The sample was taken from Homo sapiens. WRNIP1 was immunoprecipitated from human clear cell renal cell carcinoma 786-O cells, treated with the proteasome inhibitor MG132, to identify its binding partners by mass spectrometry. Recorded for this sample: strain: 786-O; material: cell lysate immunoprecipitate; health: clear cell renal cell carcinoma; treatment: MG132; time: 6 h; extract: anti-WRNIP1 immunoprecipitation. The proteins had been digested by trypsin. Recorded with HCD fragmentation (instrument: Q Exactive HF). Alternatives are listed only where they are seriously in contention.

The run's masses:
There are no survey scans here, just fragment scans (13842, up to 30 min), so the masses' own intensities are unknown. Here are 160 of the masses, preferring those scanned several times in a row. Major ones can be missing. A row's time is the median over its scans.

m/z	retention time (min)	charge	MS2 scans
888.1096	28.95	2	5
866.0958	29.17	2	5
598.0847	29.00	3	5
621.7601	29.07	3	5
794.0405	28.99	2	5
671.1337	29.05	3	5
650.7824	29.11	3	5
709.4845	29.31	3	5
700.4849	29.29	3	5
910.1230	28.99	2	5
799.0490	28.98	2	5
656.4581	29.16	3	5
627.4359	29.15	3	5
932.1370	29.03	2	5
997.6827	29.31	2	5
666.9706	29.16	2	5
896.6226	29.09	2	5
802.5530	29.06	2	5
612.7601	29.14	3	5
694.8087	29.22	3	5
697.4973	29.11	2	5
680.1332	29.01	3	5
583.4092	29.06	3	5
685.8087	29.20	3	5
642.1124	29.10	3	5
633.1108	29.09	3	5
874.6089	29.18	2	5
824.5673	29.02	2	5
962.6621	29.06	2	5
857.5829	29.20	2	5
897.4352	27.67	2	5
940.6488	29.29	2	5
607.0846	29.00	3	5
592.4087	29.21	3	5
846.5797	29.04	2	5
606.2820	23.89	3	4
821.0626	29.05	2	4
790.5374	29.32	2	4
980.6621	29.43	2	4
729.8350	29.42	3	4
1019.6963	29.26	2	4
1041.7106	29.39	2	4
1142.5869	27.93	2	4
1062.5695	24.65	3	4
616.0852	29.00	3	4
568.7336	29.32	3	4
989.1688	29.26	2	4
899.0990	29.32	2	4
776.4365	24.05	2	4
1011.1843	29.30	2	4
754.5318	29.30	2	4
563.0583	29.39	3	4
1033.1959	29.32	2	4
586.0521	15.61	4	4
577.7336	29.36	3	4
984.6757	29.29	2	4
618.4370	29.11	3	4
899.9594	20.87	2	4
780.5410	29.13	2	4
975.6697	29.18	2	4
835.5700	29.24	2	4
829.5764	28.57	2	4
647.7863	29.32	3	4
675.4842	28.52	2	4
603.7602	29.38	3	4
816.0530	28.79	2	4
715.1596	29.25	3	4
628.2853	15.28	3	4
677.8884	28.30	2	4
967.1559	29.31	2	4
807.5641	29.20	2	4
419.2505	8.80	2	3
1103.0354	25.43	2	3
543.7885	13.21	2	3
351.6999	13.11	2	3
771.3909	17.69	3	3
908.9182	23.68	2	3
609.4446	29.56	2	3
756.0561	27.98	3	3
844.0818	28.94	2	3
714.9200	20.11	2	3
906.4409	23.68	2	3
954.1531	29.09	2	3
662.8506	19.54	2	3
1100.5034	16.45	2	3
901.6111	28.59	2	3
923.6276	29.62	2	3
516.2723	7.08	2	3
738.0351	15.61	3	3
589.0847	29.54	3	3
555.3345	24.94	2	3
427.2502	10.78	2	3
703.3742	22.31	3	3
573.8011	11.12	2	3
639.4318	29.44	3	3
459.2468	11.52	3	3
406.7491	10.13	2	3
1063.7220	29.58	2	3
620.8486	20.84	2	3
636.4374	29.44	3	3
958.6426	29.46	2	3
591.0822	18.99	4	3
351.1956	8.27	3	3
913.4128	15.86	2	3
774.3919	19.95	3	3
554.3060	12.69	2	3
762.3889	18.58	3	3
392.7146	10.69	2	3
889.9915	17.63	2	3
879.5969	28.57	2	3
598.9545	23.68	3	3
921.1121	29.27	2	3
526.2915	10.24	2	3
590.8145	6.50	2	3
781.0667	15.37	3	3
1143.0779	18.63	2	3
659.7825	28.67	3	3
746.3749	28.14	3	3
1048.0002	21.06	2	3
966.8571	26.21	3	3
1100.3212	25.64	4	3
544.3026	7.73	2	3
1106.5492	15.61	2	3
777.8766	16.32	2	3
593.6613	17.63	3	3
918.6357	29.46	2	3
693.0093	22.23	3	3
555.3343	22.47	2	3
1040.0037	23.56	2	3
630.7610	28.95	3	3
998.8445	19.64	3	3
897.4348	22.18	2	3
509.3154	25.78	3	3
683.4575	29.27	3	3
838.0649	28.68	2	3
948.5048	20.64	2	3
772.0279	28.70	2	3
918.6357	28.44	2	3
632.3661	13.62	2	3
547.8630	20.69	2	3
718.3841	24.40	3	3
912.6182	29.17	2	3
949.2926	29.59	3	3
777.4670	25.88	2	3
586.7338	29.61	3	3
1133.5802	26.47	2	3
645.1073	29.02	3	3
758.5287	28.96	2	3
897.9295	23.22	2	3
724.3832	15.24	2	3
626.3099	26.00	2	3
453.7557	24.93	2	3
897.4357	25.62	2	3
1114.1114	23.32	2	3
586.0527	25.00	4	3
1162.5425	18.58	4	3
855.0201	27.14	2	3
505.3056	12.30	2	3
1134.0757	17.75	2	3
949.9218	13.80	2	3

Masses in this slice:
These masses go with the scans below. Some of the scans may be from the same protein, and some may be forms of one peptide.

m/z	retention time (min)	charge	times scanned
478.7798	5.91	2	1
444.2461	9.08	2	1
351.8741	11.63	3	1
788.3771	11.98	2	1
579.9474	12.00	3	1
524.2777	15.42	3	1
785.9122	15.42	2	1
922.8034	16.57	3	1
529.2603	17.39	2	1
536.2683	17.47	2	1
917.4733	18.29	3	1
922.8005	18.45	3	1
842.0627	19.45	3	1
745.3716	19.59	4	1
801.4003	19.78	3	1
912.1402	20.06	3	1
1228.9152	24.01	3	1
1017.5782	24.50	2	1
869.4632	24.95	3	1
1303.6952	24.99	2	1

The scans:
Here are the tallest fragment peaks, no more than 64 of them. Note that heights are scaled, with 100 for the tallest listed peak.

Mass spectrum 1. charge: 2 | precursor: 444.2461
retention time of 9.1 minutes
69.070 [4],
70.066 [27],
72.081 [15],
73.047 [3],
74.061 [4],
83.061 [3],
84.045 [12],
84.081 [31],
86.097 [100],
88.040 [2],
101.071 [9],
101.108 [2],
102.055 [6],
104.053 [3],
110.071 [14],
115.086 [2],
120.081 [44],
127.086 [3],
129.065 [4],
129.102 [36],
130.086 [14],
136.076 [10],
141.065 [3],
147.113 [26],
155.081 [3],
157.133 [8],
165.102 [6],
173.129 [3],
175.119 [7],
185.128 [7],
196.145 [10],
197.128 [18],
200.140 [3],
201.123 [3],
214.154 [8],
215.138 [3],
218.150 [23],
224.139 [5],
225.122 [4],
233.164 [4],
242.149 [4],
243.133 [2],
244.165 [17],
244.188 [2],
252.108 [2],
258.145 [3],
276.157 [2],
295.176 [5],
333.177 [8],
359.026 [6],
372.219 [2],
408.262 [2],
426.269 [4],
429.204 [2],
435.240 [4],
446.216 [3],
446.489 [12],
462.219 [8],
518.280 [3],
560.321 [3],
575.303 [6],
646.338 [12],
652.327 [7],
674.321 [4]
Candidate: QLALEDAK, probability 0.99
From: La-related protein 1 (LARP1, Q6PKG0)
Identified fragments: immonium L/I at 86.10; y1-H2O at 129.10; immonium K-NH3 at 84.08; y1 at 147.11; y2 at 218.15; y1-NH3 at 130.09; immonium E-H2O at 84.05; y6 at 646.34; a1 at 101.07; a2 at 214.15; y4 at 462.22; int. LA-CO at 157.13; y3 at 333.18; b6-H2O at 652.33; int. LA at 185.13; immonium E at 102.06; y5 at 575.30; b2-H2O at 224.14; b3-H2O at 295.18; b4 at 426.27; prec-H2O++ at 435.24; b2 at 242.15; b2-NH3 at 225.12; y2-H2O at 200.14; int. LE-CO at 215.14; y2-NH3 at 201.12; b4-H2O at 408.26; int. LE at 243.13; immonium K at 101.11; immonium D at 88.04

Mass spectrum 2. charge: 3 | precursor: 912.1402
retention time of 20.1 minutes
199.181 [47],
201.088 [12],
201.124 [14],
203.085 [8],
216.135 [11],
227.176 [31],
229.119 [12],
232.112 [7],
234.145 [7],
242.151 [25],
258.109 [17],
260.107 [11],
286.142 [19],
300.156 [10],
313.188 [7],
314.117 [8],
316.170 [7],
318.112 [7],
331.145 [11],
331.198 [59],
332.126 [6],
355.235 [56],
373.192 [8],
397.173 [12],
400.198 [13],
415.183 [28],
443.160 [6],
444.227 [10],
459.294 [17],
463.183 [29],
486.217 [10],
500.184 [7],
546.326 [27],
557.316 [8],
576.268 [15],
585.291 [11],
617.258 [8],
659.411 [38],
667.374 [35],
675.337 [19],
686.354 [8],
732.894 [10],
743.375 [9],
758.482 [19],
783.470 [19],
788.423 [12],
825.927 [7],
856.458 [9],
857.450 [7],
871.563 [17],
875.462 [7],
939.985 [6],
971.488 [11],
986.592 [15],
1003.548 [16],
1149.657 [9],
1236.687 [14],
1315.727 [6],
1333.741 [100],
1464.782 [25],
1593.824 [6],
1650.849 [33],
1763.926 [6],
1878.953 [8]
Candidate: ILQMAEGIDIGEMPSYDLVLSKPSK, probability 0.99
From: NF-kappa-B-repressing factor (NKRF, O15226)
Identified fragments: y12 at 1333.74; y3 at 331.20; b3 at 355.24; a2 at 199.18; y6 at 659.41; y12++ at 667.37; y15 at 1650.85; b2 at 227.18; int. PSYD at 463.18; int. EGID at 415.18; y5 at 546.33; y13 at 1464.78; int. LQ at 242.15; int. GID at 286.14; y7 at 758.48; int. PSYDLV at 675.34; y8 at 871.56; y4 at 459.29; int. AEG at 258.11; int. PSYDL at 576.27; y9 at 986.59; int. LS at 201.12; y11 at 1236.69; int. AE at 201.09; int. ID at 229.12; int. QM at 260.11; y2-H2O at 216.14; int. QMA at 331.15; b9 at 971.49; int. EGI at 300.16; y13++ at 732.89; int. LQMA at 444.23; b7 at 743.38; y10 at 1149.66; b8 at 856.46; int. MA at 203.09; int. LQM at 373.19; y17 at 1878.95; int. MAE-H2O at 314.12; b5 at 557.32; b6 at 686.35; y3-H2O at 313.19; y2 at 234.15; int. QM-CO at 232.11; int. GEM at 318.11; y15++ at 825.93; int. MAE at 332.13; y16 at 1763.93; y14 at 1593.82; y17++ at 939.99; y12-H2O at 1315.73

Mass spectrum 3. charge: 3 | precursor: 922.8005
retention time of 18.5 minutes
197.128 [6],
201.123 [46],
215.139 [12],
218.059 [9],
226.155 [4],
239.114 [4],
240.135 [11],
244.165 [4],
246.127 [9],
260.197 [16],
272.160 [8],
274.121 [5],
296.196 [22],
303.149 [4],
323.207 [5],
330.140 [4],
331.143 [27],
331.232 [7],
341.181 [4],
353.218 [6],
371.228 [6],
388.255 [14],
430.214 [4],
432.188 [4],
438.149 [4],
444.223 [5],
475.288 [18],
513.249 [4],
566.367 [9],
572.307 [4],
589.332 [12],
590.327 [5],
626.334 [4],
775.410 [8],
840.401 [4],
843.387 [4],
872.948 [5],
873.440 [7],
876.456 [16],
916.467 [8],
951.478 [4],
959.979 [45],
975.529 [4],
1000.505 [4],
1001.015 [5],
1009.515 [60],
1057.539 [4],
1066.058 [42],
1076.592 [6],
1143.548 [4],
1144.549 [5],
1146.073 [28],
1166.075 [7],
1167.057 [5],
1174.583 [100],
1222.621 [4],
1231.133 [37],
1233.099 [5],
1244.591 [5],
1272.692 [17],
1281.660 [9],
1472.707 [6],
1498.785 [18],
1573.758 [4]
Candidate: no peptide assigned

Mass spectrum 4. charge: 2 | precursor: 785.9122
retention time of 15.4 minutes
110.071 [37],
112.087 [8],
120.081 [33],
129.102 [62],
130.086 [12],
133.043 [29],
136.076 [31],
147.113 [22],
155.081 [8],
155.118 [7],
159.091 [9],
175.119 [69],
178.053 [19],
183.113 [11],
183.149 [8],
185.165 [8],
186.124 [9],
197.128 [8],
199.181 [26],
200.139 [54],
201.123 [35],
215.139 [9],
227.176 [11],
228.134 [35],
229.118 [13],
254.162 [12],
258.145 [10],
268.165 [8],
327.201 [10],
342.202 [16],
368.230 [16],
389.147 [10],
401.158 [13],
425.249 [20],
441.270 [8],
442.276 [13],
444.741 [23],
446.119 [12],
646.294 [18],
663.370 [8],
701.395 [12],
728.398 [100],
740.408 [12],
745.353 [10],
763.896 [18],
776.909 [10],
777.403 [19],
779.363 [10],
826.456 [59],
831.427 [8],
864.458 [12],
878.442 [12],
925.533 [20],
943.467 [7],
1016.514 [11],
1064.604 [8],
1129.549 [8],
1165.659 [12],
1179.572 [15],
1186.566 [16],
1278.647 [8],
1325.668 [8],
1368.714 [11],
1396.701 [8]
Candidate: DLC(+57.02)TRVPTWGPLR, probability 0.99
From: Interleukin enhancer-binding factor 3 (ILF3, Q12906)
Identified fragments: y12++ at 728.40; y1 at 175.12; y7 at 826.46; a2 at 201.12; immonium C(cam) at 133.04; y4-NH3 at 425.25; y8 at 925.53; prec-NH3++ at 777.40; b5 at 646.29; b10 at 1186.57; y3-NH3 at 368.23; b2 at 229.12; y4 at 442.28; a12 at 1368.71; prec-H2O++ at 776.91; b3 at 389.15; immonium W at 159.09; y9-NH3 at 1064.60; int. GPL at 268.17; b9 at 1129.55; immonium R-NH3 at 112.09; int. VP at 197.13; y11-NH3 at 1325.67; int. GP at 155.08; b12 at 1396.70; b8 at 943.47

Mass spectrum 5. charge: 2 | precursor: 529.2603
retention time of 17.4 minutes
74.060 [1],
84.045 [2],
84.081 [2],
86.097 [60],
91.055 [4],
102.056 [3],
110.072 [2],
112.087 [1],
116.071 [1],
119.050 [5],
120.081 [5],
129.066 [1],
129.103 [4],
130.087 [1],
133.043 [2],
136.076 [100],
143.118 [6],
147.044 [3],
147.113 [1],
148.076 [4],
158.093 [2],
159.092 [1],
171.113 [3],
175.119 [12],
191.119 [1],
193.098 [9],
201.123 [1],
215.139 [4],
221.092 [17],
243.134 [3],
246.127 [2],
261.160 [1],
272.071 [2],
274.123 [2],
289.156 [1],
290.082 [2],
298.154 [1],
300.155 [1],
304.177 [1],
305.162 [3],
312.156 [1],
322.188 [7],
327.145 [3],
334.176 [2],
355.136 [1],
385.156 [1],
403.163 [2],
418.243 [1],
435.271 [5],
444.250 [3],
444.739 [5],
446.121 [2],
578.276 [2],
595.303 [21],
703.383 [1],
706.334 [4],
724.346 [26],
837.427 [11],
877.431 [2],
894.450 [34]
Candidate: YGLEC(+57.02)LFR, probability 0.99
From: La-related protein 1 (LARP1, Q6PKG0) (or a close relative)
Identified fragments: immonium Y at 136.08; immonium L/I at 86.10; y7 at 894.45; y5 at 724.35; y4 at 595.30; b2 at 221.09; y1 at 175.12; y6 at 837.43; a2 at 193.10; y2 at 322.19; int. GL-CO at 143.12; y3 at 435.27; immonium F at 120.08; int. LE-CO at 215.14; y5-H2O at 706.33; y2-NH3 at 305.16; int. GL at 171.11; immonium E at 102.06; int. LE at 243.13; int. C(+57.02)L-CO at 246.13; immonium E-H2O at 84.05; b3 at 334.18; y1-NH3 at 158.09; immonium C(cam) at 133.04; int. EC(+57.02) at 290.08; int. LEC(+57.02) at 403.16; int. C(+57.02)L at 274.12; int. EC(+57.02)-H2O at 272.07; y4-NH3 at 578.28; y7-NH3 at 877.43; immonium R-NH3 at 112.09; y4++ at 298.15; y3-NH3 at 418.24; int. GLE at 300.16; int. LF at 261.16; int. LEC(+57.02)-H2O at 385.16; y2-H2O at 304.18

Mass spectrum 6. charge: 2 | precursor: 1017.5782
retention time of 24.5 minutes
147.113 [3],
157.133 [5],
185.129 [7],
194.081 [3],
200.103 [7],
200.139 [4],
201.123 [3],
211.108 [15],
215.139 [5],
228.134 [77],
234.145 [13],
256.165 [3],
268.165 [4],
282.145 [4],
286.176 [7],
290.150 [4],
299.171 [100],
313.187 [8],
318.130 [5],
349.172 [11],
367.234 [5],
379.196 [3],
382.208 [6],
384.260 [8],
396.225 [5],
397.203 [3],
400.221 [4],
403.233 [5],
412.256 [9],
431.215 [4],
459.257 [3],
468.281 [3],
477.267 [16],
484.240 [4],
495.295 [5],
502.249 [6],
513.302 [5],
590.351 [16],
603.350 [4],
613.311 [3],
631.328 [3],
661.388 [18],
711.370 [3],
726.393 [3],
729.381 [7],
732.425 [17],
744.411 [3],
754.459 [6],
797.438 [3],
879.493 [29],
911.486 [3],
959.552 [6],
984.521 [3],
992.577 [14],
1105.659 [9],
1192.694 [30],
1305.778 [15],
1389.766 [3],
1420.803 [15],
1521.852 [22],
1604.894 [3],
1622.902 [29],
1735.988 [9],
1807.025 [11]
Candidate: VQALTTDISLIFAALKDSK, probability 0.99
From: La-related protein 1 (LARP1, Q6PKG0)
Identified fragments: b3 at 299.17; b2 at 228.13; y11 at 1192.69; y15 at 1622.90; y8 at 879.49; y14 at 1521.85; y6 at 661.39; y7 at 732.43; y4 at 477.27; y5 at 590.35; b2-NH3 at 211.11; y12 at 1305.78; y13 at 1420.80; y9 at 992.58; y2 at 234.15; y3 at 349.17; y17 at 1807.03; b4 at 412.26; y10 at 1105.66; y16 at 1735.99; int. QAL at 313.19; a4 at 384.26; int. ALT at 286.18; int. AL at 185.13; int. QA at 200.10; b7 at 729.38; int. TTD at 318.13; b5 at 513.30; int. IFAA at 403.23; int. AL-CO at 157.13; b5-H2O at 495.30; int. LT at 215.14; int. ALT-H2O at 268.17; int. LTTD at 431.22; b3-NH3 at 282.15; int. FAA at 290.15; a2 at 200.14; y4-H2O at 459.26; int. AAL at 256.17; y1 at 147.11; b7-H2O at 711.37; int. IS at 201.12; b9-H2O at 911.49; y15-H2O at 1604.89

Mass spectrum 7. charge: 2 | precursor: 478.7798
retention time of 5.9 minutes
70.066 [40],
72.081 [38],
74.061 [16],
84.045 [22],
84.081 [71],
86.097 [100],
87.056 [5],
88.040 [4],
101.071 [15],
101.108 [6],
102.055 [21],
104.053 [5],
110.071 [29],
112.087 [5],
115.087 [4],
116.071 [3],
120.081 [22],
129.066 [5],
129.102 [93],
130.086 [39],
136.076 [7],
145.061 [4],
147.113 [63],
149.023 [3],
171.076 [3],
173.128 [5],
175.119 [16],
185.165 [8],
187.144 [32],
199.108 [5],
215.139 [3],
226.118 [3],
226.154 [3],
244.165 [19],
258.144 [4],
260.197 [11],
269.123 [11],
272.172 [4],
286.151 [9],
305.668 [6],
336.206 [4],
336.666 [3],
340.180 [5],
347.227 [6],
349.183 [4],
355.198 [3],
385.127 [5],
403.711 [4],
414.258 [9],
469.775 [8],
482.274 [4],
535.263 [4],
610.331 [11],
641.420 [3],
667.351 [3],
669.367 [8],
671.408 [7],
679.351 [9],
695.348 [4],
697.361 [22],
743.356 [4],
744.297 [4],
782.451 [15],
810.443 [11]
Candidate: ERPVQSLK, probability 0.99
From: Periphilin-1 (PPHLN1, Q8NEY8)
Identified fragments: immonium L/I at 86.10; y1-H2O at 129.10; immonium K-NH3 at 84.08; y1 at 147.11; immonium P at 70.07; y1-NH3 at 130.09; immonium V at 72.08; b6 at 697.36; immonium E-H2O at 84.05; a1 at 102.06; a7 at 782.45; immonium Q at 101.07; b2-NH3 at 269.12; y2 at 260.20; b5 at 610.33; b7 at 810.44; b6-H2O at 679.35; y7++ at 414.26; b2 at 286.15; a6 at 669.37; prec-H2O++ at 469.78; y6 at 671.41; b5++ at 305.67; y3 at 347.23; immonium K at 101.11; immonium R-NH3 at 112.09; b6-H2O++ at 340.18; y6++ at 336.21; b6++ at 349.18; b4 at 482.27

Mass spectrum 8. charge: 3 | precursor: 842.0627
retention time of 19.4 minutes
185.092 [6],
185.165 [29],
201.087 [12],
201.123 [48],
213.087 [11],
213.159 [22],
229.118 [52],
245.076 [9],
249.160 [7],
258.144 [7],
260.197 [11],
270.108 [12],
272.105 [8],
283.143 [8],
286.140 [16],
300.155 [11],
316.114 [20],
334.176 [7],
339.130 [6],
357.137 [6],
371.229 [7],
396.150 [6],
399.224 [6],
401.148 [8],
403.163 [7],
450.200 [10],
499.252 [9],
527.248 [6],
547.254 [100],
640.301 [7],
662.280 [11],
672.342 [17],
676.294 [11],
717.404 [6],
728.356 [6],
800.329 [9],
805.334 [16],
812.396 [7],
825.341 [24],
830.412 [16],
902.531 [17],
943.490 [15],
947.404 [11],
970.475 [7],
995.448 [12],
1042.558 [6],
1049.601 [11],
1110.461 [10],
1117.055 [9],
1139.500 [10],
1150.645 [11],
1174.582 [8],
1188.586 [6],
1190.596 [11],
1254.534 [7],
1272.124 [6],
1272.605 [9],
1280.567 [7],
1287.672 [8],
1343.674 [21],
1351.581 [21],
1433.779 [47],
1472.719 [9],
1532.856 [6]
Candidate: VLEC(+57.02)LASGIVMPDGSGIYDPC(+71.04)EK, probability 0.75
From: Interleukin enhancer-binding factor 3 (ILF3, Q12906), if the peptide is right
Identified fragments: y4 at 547.25; a2 at 185.17; y6 at 825.34; b2 at 213.16; y12 at 1351.58; b8 at 830.41; b9 at 943.49; y8 at 995.45; int. PDG at 270.11; y12++ at 676.29; y5 at 662.28; y10 at 1139.50; y3 at 450.20; int. PC(+71.04)E at 401.15; y11 at 1254.53; int. GIY at 334.18; b8-H2O at 812.40; int. LEC(+57.02) at 403.16; y2-H2O at 258.14; b10 at 1042.56; int. PDGSGI at 527.25; int. PDGS at 357.14

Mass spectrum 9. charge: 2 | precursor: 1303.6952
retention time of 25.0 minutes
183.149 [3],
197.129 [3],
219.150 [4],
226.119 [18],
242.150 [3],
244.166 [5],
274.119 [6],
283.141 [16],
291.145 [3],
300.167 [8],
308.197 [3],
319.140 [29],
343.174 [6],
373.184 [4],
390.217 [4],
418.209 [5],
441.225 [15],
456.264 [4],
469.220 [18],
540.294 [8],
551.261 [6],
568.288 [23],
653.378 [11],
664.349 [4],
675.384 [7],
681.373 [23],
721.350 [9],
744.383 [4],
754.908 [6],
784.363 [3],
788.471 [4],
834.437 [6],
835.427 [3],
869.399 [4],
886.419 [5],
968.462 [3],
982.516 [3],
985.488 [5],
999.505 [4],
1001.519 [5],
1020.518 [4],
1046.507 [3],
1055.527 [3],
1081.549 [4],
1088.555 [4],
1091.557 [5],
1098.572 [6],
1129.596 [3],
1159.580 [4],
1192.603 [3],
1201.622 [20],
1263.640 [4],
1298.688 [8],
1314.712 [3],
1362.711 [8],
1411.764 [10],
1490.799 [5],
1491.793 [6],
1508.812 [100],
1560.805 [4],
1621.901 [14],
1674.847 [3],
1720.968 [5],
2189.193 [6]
Candidate: GNFVPQGWVLPPLPSNDIWATAVK, probability 0.90
From: Programmed cell death protein 7 (PDCD7, Q8N8D1)
Identified fragments: y14 at 1508.81; b3 at 319.14; int. PQGWVL at 681.37; int. PQGWV at 568.29; y11 at 1201.62; int. PQ at 226.12; int. PQGW at 469.22; int. PQG at 283.14; y15 at 1621.90; y13 at 1411.76; y6 at 675.38; b10 at 1098.57; y14-NH3 at 1491.79; y20 at 2189.19; int. GWV at 343.17; y14++ at 754.91; y14-H2O at 1490.80; b8 at 886.42; b9 at 985.49; b4 at 418.21; y16 at 1720.97; b8-NH3 at 869.40; y7 at 788.47; b10-NH3 at 1081.55; a4 at 390.22; int. GWVL at 456.26; y12 at 1314.71; b9-NH3 at 968.46; int. LPP at 308.20; a3 at 291.15; int. VP at 197.13

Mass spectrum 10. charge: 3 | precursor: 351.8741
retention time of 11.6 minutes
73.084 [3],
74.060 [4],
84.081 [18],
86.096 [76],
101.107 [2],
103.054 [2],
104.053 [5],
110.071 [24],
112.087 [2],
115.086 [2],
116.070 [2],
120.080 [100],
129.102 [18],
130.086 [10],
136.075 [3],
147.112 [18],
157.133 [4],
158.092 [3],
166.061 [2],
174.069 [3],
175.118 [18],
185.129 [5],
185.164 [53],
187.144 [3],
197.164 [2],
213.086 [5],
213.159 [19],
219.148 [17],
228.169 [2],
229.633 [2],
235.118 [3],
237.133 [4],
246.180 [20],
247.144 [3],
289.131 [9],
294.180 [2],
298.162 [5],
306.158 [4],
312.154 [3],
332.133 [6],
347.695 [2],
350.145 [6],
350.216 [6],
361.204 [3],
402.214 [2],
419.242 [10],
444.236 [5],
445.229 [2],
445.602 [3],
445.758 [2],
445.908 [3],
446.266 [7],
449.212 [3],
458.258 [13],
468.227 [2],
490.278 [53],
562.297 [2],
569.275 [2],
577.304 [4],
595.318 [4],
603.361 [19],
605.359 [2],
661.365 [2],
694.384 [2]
Candidate: FVLVHPDVK, probability 0.99
From: Crooked neck-like protein 1 (CRNKL1, Q9BZJ0)
Identified fragments: immonium F at 120.08; immonium L/I at 86.10; int. VL-CO at 185.16; immonium H at 110.07; y2 at 246.18; int. VL at 213.16; immonium K-NH3 at 84.08; y1-H2O at 129.10; y1 at 147.11; a2 at 219.15; y4 at 458.26; y1-NH3 at 130.09; int. HPD at 350.15; int. LVH at 350.22; int. PD at 213.09; y5++ at 298.16; y5 at 595.32; int. VH at 237.13; y1++ at 74.06; y5-H2O at 577.30; int. HP at 235.12; b2 at 247.14; y3 at 361.20; int. VHPD at 449.21; int. PDV at 312.15; y2-H2O at 228.17; y4++ at 229.63; y6 at 694.38; immonium K at 101.11; y6++ at 347.70

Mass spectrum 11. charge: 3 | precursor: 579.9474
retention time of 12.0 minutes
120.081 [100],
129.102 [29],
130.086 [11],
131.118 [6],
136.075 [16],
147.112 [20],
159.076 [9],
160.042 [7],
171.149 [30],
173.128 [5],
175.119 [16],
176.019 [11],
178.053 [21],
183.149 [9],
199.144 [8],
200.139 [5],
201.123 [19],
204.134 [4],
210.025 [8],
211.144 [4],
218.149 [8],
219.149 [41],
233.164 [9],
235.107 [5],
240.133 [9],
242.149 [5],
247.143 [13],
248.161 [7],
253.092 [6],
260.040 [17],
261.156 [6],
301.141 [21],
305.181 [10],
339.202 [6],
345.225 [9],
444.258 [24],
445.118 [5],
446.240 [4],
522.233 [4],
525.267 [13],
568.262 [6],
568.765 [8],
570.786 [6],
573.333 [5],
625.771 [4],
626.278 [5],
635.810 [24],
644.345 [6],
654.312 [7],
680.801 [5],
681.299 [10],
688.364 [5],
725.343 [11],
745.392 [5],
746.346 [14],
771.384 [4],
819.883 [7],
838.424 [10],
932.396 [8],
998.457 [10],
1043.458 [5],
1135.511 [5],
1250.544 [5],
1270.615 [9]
Candidate: VFLQDHC(+57.02)LAEGYGTK, probability 0.99
From: NF-kappa-B-repressing factor (NKRF, O15226)
Identified fragments: immonium F at 120.08; a2 at 219.15; y1-H2O at 129.10; y1 at 147.11; immonium Y at 136.08; y13++ at 746.35; b2 at 247.14; y5 at 525.27; y7 at 725.34; y1-NH3 at 130.09; y3 at 305.18; y12-NH3++ at 681.30; y9 at 998.46; y8 at 838.42; int. GT at 159.08; y10++ iso1 at 568.77; y6 at 654.31; y2 at 248.16; y14++ at 819.88; int. DH at 253.09; y10++ at 568.26; int. LQ at 242.15; y10 at 1135.51; y12-H2O++ at 680.80; y11 at 1250.54; y11++ iso1 at 626.28; y11++ at 625.77

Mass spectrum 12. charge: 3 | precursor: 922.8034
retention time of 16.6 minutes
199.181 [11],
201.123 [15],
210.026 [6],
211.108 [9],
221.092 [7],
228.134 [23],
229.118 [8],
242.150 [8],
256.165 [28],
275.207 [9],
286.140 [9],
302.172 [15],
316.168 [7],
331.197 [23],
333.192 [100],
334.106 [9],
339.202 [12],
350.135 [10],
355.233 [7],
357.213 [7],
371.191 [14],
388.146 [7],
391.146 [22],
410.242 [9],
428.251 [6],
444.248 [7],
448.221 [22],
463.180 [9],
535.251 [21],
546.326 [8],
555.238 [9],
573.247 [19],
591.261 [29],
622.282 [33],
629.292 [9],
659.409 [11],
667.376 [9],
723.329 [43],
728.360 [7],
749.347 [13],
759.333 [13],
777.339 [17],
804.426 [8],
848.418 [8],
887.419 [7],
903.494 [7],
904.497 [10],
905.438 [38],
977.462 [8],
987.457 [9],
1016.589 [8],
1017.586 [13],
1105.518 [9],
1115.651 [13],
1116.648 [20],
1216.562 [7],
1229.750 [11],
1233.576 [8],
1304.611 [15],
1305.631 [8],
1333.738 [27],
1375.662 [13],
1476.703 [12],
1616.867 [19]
Compared with scan 2, the neutral mass is about 31.99 Da heavier. The peaks in common include scan 2's b3, y3, y5, y6, y12 and y12++.
Candidate: ILQM(+15.99)AEGIDIGEM(+15.99)PSYDLVLSKPSK, probability 0.60
From: NF-kappa-B-repressing factor (NKRF, O15226), if the peptide is right
Identified fragments: y12 at 1333.74; y3 at 331.20; a2 at 199.18; y6 at 659.41; y12++ at 667.38; y5 at 546.33; b3 at 355.23

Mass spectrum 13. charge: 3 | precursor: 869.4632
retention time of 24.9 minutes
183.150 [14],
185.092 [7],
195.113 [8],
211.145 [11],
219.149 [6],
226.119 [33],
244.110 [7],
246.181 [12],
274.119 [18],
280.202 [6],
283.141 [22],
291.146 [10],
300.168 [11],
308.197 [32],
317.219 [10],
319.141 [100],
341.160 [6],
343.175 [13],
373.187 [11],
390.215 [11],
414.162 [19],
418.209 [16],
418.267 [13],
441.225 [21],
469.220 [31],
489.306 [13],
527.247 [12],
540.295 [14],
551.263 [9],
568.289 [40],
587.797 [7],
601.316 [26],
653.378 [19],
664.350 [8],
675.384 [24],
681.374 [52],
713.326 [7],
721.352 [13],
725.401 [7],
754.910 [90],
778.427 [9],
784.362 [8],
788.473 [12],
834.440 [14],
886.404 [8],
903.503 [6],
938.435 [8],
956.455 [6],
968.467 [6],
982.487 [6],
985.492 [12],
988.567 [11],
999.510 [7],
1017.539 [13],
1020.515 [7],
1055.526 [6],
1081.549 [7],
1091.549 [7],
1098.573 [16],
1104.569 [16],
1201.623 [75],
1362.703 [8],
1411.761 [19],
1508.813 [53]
Same neutral mass as scan 9, at another charge and at about the same time. Recurring here: that scan's b9, b10, y6, y7, y11, y13, y14 and y14++.
Candidate: GNFVPQGWVLPPLPSNDIWATAVK, probability 0.99
From: Programmed cell death protein 7 (PDCD7, Q8N8D1)
Identified fragments: b3 at 319.14; y14++ at 754.91; y11 at 1201.62; y14 at 1508.81; int. PQGWVL at 681.37; int. PQGWV at 568.29; int. PQ at 226.12; int. LPP at 308.20; int. PQGW at 469.22; y11++ at 601.32; y6 at 675.38; int. PQG at 283.14; int. PSND at 414.16; y13 at 1411.76; y10 at 1104.57; b10 at 1098.57; b4 at 418.21; int. LP-CO at 183.15; y4 at 418.27; y5 at 489.31; y9 at 1017.54; int. GWV at 343.18; b9 at 985.49; y7 at 788.47; int. PSNDI at 527.25; y2 at 246.18; int. LP at 211.15; a4 at 390.22; y3 at 317.22; a3 at 291.15; int. PP at 195.11; int. PSNDIW at 713.33; b10-NH3 at 1081.55; int. GW at 244.11; int. PS at 185.09; b9-NH3 at 968.47; y8 at 903.50

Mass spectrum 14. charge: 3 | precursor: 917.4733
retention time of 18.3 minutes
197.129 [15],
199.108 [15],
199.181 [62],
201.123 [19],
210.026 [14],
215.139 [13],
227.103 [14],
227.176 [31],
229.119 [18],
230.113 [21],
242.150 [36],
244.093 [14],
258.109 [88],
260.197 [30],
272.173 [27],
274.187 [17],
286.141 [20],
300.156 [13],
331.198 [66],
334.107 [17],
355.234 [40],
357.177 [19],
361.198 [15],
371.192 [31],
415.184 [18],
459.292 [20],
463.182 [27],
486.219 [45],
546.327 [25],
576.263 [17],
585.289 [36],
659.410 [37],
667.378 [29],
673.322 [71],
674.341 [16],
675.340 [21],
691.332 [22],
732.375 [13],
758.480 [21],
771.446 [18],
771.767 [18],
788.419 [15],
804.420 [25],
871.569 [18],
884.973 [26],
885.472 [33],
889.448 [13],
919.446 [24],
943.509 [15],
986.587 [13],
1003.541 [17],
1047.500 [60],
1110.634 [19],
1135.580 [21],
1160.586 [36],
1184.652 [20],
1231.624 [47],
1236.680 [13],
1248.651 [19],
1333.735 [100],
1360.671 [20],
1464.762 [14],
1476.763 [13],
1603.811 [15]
Compared with scan 2, the neutral mass is about 16.00 Da heavier. The peaks in common include scan 2's y6, y7, y8, y9, y11, y12, y12++ and y13.
Candidate: ILQM(+15.99)AEGIDIGEMPSYDLVLSKPSK, probability 0.65 / ILQMAEGIDIGEM(+15.99)PSYDLVLSKPSK, probability 0.30
From: NF-kappa-B-repressing factor (NKRF, O15226)
Identified fragments, assuming the first: y12 at 1333.74; int. AEG at 258.11; y3 at 331.20; a2 at 199.18; b3 at 355.23; y6 at 659.41; b2 at 227.18; int. AEGI at 371.19; y12++ at 667.38; int. PSYD at 463.18; y5 at 546.33; int. PSYDLV at 675.34; y7 at 758.48; y4 at 459.29; int. GID at 286.14; int. EGID at 415.18; y8 at 871.57; int. PSYDL at 576.26; y13 at 1464.76; y11 at 1236.68; y9 at 986.59; int. EGI at 300.16

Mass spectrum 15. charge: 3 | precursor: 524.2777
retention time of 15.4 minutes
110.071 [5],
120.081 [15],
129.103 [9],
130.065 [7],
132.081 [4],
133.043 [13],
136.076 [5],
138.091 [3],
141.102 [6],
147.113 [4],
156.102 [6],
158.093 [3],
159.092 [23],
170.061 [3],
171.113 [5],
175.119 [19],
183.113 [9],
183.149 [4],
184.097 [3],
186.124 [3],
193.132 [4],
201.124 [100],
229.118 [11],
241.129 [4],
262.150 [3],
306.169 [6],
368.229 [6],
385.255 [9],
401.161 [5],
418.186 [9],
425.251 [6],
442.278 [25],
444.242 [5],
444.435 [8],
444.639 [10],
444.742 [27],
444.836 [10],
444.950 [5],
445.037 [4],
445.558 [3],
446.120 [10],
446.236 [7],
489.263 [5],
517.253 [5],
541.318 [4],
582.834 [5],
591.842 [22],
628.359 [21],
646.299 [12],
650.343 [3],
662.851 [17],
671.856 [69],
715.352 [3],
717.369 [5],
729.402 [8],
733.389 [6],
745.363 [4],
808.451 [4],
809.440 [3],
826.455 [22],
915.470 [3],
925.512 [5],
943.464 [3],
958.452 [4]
Same neutral mass as scan 4, at another charge and at about the same time. Shared peaks include scan 4's b2, b5, b8, y1, y4 and y7.
Candidate: DLC(+57.02)TRVPTWGPLR, probability 0.99
From: Interleukin enhancer-binding factor 3 (ILF3, Q12906)
Identified fragments: a2 at 201.12; y11++ at 671.86; y4 at 442.28; immonium W at 159.09; y10++ at 591.84; y7 at 826.46; y5 at 628.36; y1 at 175.12; y11-H2O++ at 662.85; immonium C(cam) at 133.04; b5 at 646.30; b2 at 229.12; int. C(+57.02)TR at 418.19; y3 at 385.26; y6 at 729.40; y4-NH3 at 425.25; y5-NH3++ at 306.17; y3-NH3 at 368.23; a6 at 717.37; int. C(+57.02)TRV at 517.25; y10-H2O++ at 582.83; y7-H2O at 808.45; b6 at 745.36; y3++ at 193.13; y9++ at 541.32; b8 at 943.46; y1-NH3 at 158.09; y7-NH3 at 809.44; a8 at 915.47

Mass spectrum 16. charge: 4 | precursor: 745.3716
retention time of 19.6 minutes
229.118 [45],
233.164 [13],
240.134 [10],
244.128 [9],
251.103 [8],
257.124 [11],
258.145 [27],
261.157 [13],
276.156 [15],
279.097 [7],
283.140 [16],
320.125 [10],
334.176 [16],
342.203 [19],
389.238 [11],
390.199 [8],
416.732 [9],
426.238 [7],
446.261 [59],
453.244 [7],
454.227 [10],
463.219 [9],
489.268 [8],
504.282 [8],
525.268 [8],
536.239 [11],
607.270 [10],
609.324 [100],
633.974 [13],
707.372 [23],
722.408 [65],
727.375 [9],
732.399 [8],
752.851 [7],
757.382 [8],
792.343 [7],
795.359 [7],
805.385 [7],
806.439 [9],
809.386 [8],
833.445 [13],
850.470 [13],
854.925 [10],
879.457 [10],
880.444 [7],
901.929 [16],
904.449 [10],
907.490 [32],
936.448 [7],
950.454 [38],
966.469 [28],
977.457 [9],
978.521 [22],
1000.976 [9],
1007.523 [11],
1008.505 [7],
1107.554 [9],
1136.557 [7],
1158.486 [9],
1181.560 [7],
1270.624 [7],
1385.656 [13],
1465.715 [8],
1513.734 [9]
Candidate: LDIFKDFQEETVKDYEAGQLYGLEK, probability 0.99
From: La-related protein 1 (LARP1, Q6PKG0)
Identified fragments: y5 at 609.32; y6 at 722.41; y4 at 446.26; b2 at 229.12; y8 at 907.49; y2-H2O at 258.15; y9 at 978.52; b3 at 342.20; int. LYG at 334.18; y2 at 276.16; y7-NH3 at 833.45; y7 at 850.47; y12 at 1385.66; int. IF-CO at 233.16; int. IF at 261.16; int. AGQ at 257.12; b8 at 1007.52; int. KDYE at 536.24; y3 at 389.24; b14++ at 854.93; b7 at 879.46; y7-H2O++ at 416.73; int. YGLE at 463.22; b16++ at 1000.98; y13 at 1513.73; int. KD at 244.13; y10 at 1107.55; b4 at 489.27; b6 at 732.40; b12 at 1465.72; int. DIFK at 504.28; int. DY-CO at 251.10; y13++ at 757.38; b9 at 1136.56; y11 at 1270.62; y20++ at 1181.56; b15++ at 936.45; int. DY at 279.10

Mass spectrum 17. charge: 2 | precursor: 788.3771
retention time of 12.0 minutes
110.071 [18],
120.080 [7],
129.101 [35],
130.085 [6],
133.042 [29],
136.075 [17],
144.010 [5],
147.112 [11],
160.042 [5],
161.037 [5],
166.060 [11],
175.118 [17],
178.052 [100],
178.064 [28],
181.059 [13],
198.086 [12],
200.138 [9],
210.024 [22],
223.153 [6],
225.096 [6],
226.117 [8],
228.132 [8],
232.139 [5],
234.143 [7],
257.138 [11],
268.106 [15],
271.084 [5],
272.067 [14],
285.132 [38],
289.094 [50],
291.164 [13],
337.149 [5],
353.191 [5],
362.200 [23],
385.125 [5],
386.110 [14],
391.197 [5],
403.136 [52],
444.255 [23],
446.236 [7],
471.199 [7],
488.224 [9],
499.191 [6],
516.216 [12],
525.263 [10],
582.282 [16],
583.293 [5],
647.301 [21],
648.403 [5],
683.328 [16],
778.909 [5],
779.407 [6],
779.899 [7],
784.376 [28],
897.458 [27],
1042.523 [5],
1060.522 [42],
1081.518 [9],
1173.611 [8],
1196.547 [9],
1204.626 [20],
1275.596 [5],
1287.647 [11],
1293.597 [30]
Candidate: C(+57.02)QNIYLTTGYAGSK, probability 0.99
From: NF-kappa-B-repressing factor (NKRF, O15226)
Identified fragments: b3 at 403.14; b2 at 289.09; y10 at 1060.52; y1-H2O at 129.10; a1 at 133.04; y8 at 784.38; y9 at 897.46; y4 at 362.20; immonium Y at 136.08; y6 at 582.28; y7 at 683.33; b3-NH3 at 386.11; b2-NH3 at 272.07; y3 at 291.16; b4 at 516.22; y1 at 147.11; y12 at 1287.65; y5 at 525.26; a4 at 488.22; int. NI-CO at 200.14; y11 at 1173.61; int. NI at 228.13; y2 at 234.14; y1-NH3 at 130.09; b4-NH3 at 499.19; b3-H2O at 385.13; b2-H2O at 271.08; int. NIY at 391.20

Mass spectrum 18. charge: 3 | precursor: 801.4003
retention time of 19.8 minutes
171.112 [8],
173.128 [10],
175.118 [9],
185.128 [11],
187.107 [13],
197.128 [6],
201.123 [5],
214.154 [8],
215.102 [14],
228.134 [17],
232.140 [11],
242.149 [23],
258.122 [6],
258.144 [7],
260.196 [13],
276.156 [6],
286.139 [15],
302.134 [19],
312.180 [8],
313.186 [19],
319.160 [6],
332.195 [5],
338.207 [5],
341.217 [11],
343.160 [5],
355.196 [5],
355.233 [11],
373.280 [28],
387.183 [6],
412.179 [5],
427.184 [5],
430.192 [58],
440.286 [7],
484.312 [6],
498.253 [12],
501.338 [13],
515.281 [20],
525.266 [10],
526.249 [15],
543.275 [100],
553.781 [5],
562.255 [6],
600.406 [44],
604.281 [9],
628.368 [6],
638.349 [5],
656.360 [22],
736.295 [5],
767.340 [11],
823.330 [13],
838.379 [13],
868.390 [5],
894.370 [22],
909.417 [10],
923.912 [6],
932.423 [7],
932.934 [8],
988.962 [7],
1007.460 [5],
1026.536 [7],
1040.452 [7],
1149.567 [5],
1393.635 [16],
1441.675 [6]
Candidate: ALQLLQMYYEGRFPC(+71.04)LEEK, probability 0.35
From: RNA cytidine acetyltransferase (NAT10, Q9H0A0), if the peptide is right
Identified fragments: b3 at 313.19; b2 at 185.13; y15++ at 988.96; y2-H2O at 258.14; y14++ at 932.42; y14-NH3++ at 923.91; y2 at 276.16; y11 at 1441.68; y3-H2O at 387.18; y13++ at 868.39; y9 at 1149.57

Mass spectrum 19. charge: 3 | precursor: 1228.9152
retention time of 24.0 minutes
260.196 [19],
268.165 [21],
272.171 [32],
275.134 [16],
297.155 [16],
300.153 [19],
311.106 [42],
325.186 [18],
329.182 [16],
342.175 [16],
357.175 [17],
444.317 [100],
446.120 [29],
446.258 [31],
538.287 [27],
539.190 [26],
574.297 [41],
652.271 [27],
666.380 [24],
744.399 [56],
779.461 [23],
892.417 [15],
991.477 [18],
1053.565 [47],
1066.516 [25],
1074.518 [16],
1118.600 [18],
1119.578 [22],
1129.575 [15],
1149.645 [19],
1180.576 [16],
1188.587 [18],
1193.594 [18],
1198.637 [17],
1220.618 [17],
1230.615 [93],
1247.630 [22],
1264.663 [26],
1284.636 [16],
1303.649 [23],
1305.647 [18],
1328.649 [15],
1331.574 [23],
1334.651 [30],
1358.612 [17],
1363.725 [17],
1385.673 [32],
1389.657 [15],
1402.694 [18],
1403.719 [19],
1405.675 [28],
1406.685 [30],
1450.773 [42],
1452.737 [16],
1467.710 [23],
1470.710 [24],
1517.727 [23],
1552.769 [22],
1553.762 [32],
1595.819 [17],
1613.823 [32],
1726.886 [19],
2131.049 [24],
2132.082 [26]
Candidate: YM(+15.99)NNITYYFDNVSSTELYSVDQELLKDYIK, probability 0.90
From: La-related protein 1 (LARP1, Q6PKG0)
Identified fragments: b2 at 311.11; y12 at 1450.77; y13 at 1613.82; y4 at 538.29; b5 at 652.27; b4 at 539.19; y10 at 1264.66; y5 at 666.38; y18 at 2131.05; y6 at 779.46; y22++ at 1303.65; y10-NH3 at 1247.63; y9 at 1149.65; y2 at 260.20; y5-NH3++ at 325.19; y11 at 1363.73; y13-H2O at 1595.82; int. NIT at 329.18; int. NNI at 342.18

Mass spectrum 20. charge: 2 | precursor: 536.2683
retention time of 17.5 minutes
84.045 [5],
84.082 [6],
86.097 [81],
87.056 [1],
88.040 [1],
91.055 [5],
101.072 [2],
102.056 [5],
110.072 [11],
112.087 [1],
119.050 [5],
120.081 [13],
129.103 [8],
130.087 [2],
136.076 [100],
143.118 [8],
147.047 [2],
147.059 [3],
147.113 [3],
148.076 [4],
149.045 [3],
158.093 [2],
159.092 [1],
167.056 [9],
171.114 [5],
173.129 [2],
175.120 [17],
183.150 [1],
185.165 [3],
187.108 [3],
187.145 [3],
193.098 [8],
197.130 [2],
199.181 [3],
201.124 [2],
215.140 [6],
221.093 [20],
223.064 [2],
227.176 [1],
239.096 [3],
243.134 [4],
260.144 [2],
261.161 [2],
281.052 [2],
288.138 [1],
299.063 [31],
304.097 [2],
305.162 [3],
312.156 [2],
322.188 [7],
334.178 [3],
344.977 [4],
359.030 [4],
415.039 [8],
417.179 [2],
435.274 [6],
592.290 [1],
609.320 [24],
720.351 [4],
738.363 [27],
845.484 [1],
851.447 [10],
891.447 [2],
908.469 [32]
Relative to scan 5, the neutral mass is about 14.02 Da heavier. Shared peaks include scan 5's b2, b3, y1, y2 and y3. Shifted by that mass, divided by the ion's charge: scan 5's y4 to 609.32, y4++ to 305.16, y5 to 738.36, y6 to 851.45, y7 to 908.47.
Candidate: YGLEC(+71.04)LFR, probability 0.90
From: La-related protein 1 (LARP1, Q6PKG0) (or a close relative)
Identified fragments: immonium Y at 136.08; immonium L/I at 86.10; y7 at 908.47; y5 at 738.36; y4 at 609.32; b2 at 221.09; y1 at 175.12; immonium F at 120.08; y6 at 851.45; int. GL-CO at 143.12; a2 at 193.10; y2 at 322.19; y3 at 435.27; int. LE-CO at 215.14; immonium E at 102.06; int. GL at 171.11; immonium E-H2O at 84.05; y5-H2O at 720.35; int. LE at 243.13; y4++ at 305.16; b3 at 334.18; y1-NH3 at 158.09; int. C(+71.04)L-CO at 260.14; int. LEC(+71.04) at 417.18; int. LF at 261.16; int. EC(+71.04) at 304.10; y7-NH3 at 891.45; y4-NH3 at 592.29; int. C(+71.04)L at 288.14; immonium R-NH3 at 112.09

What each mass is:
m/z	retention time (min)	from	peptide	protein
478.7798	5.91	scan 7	ERPVQSLK	PPHLN1
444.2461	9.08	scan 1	QLALEDAK	LARP1
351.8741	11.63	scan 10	FVLVHPDVK	CRNKL1
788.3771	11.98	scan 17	C(+57.02)QNIYLTTGYAGSK	NKRF
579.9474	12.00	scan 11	VFLQDHC(+57.02)LAEGYGTK	NKRF
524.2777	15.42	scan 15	DLC(+57.02)TRVPTWGPLR	ILF3
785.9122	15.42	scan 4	DLC(+57.02)TRVPTWGPLR	ILF3
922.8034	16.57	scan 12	ILQM(+15.99)AEGIDIGEM(+15.99)PSYDLVLSKPSK (uncertain)	NKRF, if the peptide is right
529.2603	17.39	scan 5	YGLEC(+57.02)LFR	LARP1 (or a close relative)
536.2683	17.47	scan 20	YGLEC(+71.04)LFR	LARP1 (or a close relative)
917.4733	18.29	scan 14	ILQM(+15.99)AEGIDIGEMPSYDLVLSKPSK (site uncertain)	NKRF
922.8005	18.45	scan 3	unassigned	-
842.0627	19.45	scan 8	VLEC(+57.02)LASGIVMPDGSGIYDPC(+71.04)EK (uncertain)	ILF3, if the peptide is right
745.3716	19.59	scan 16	LDIFKDFQEETVKDYEAGQLYGLEK	LARP1
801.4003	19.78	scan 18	ALQLLQMYYEGRFPC(+71.04)LEEK (only a guess)	NAT10, if the peptide is right
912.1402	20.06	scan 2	ILQMAEGIDIGEMPSYDLVLSKPSK	NKRF
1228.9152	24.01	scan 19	YM(+15.99)NNITYYFDNVSSTELYSVDQELLKDYIK	LARP1
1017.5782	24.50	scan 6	VQALTTDISLIFAALKDSK	LARP1
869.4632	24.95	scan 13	GNFVPQGWVLPPLPSNDIWATAVK	PDCD7
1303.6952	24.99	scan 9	GNFVPQGWVLPPLPSNDIWATAVK	PDCD7

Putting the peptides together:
- Scans 1, 5, 6, 16, 19 and 20: 5 peptides of La-related protein 1 (LARP1, Q6PKG0). These scans cover residues 379-408, 447-465, 937-944, 949-956 and 968-992 of its 1096 residues. 1 of the peptides could also come from a close relative.
- Scans 2, 11, 14 and 17: 3 peptides of NF-kappa-B-repressing factor (NKRF, O15226). These scans cover residues 4-28, 246-259 and 380-394 of its 690 residues. Scan 12 may belong here too.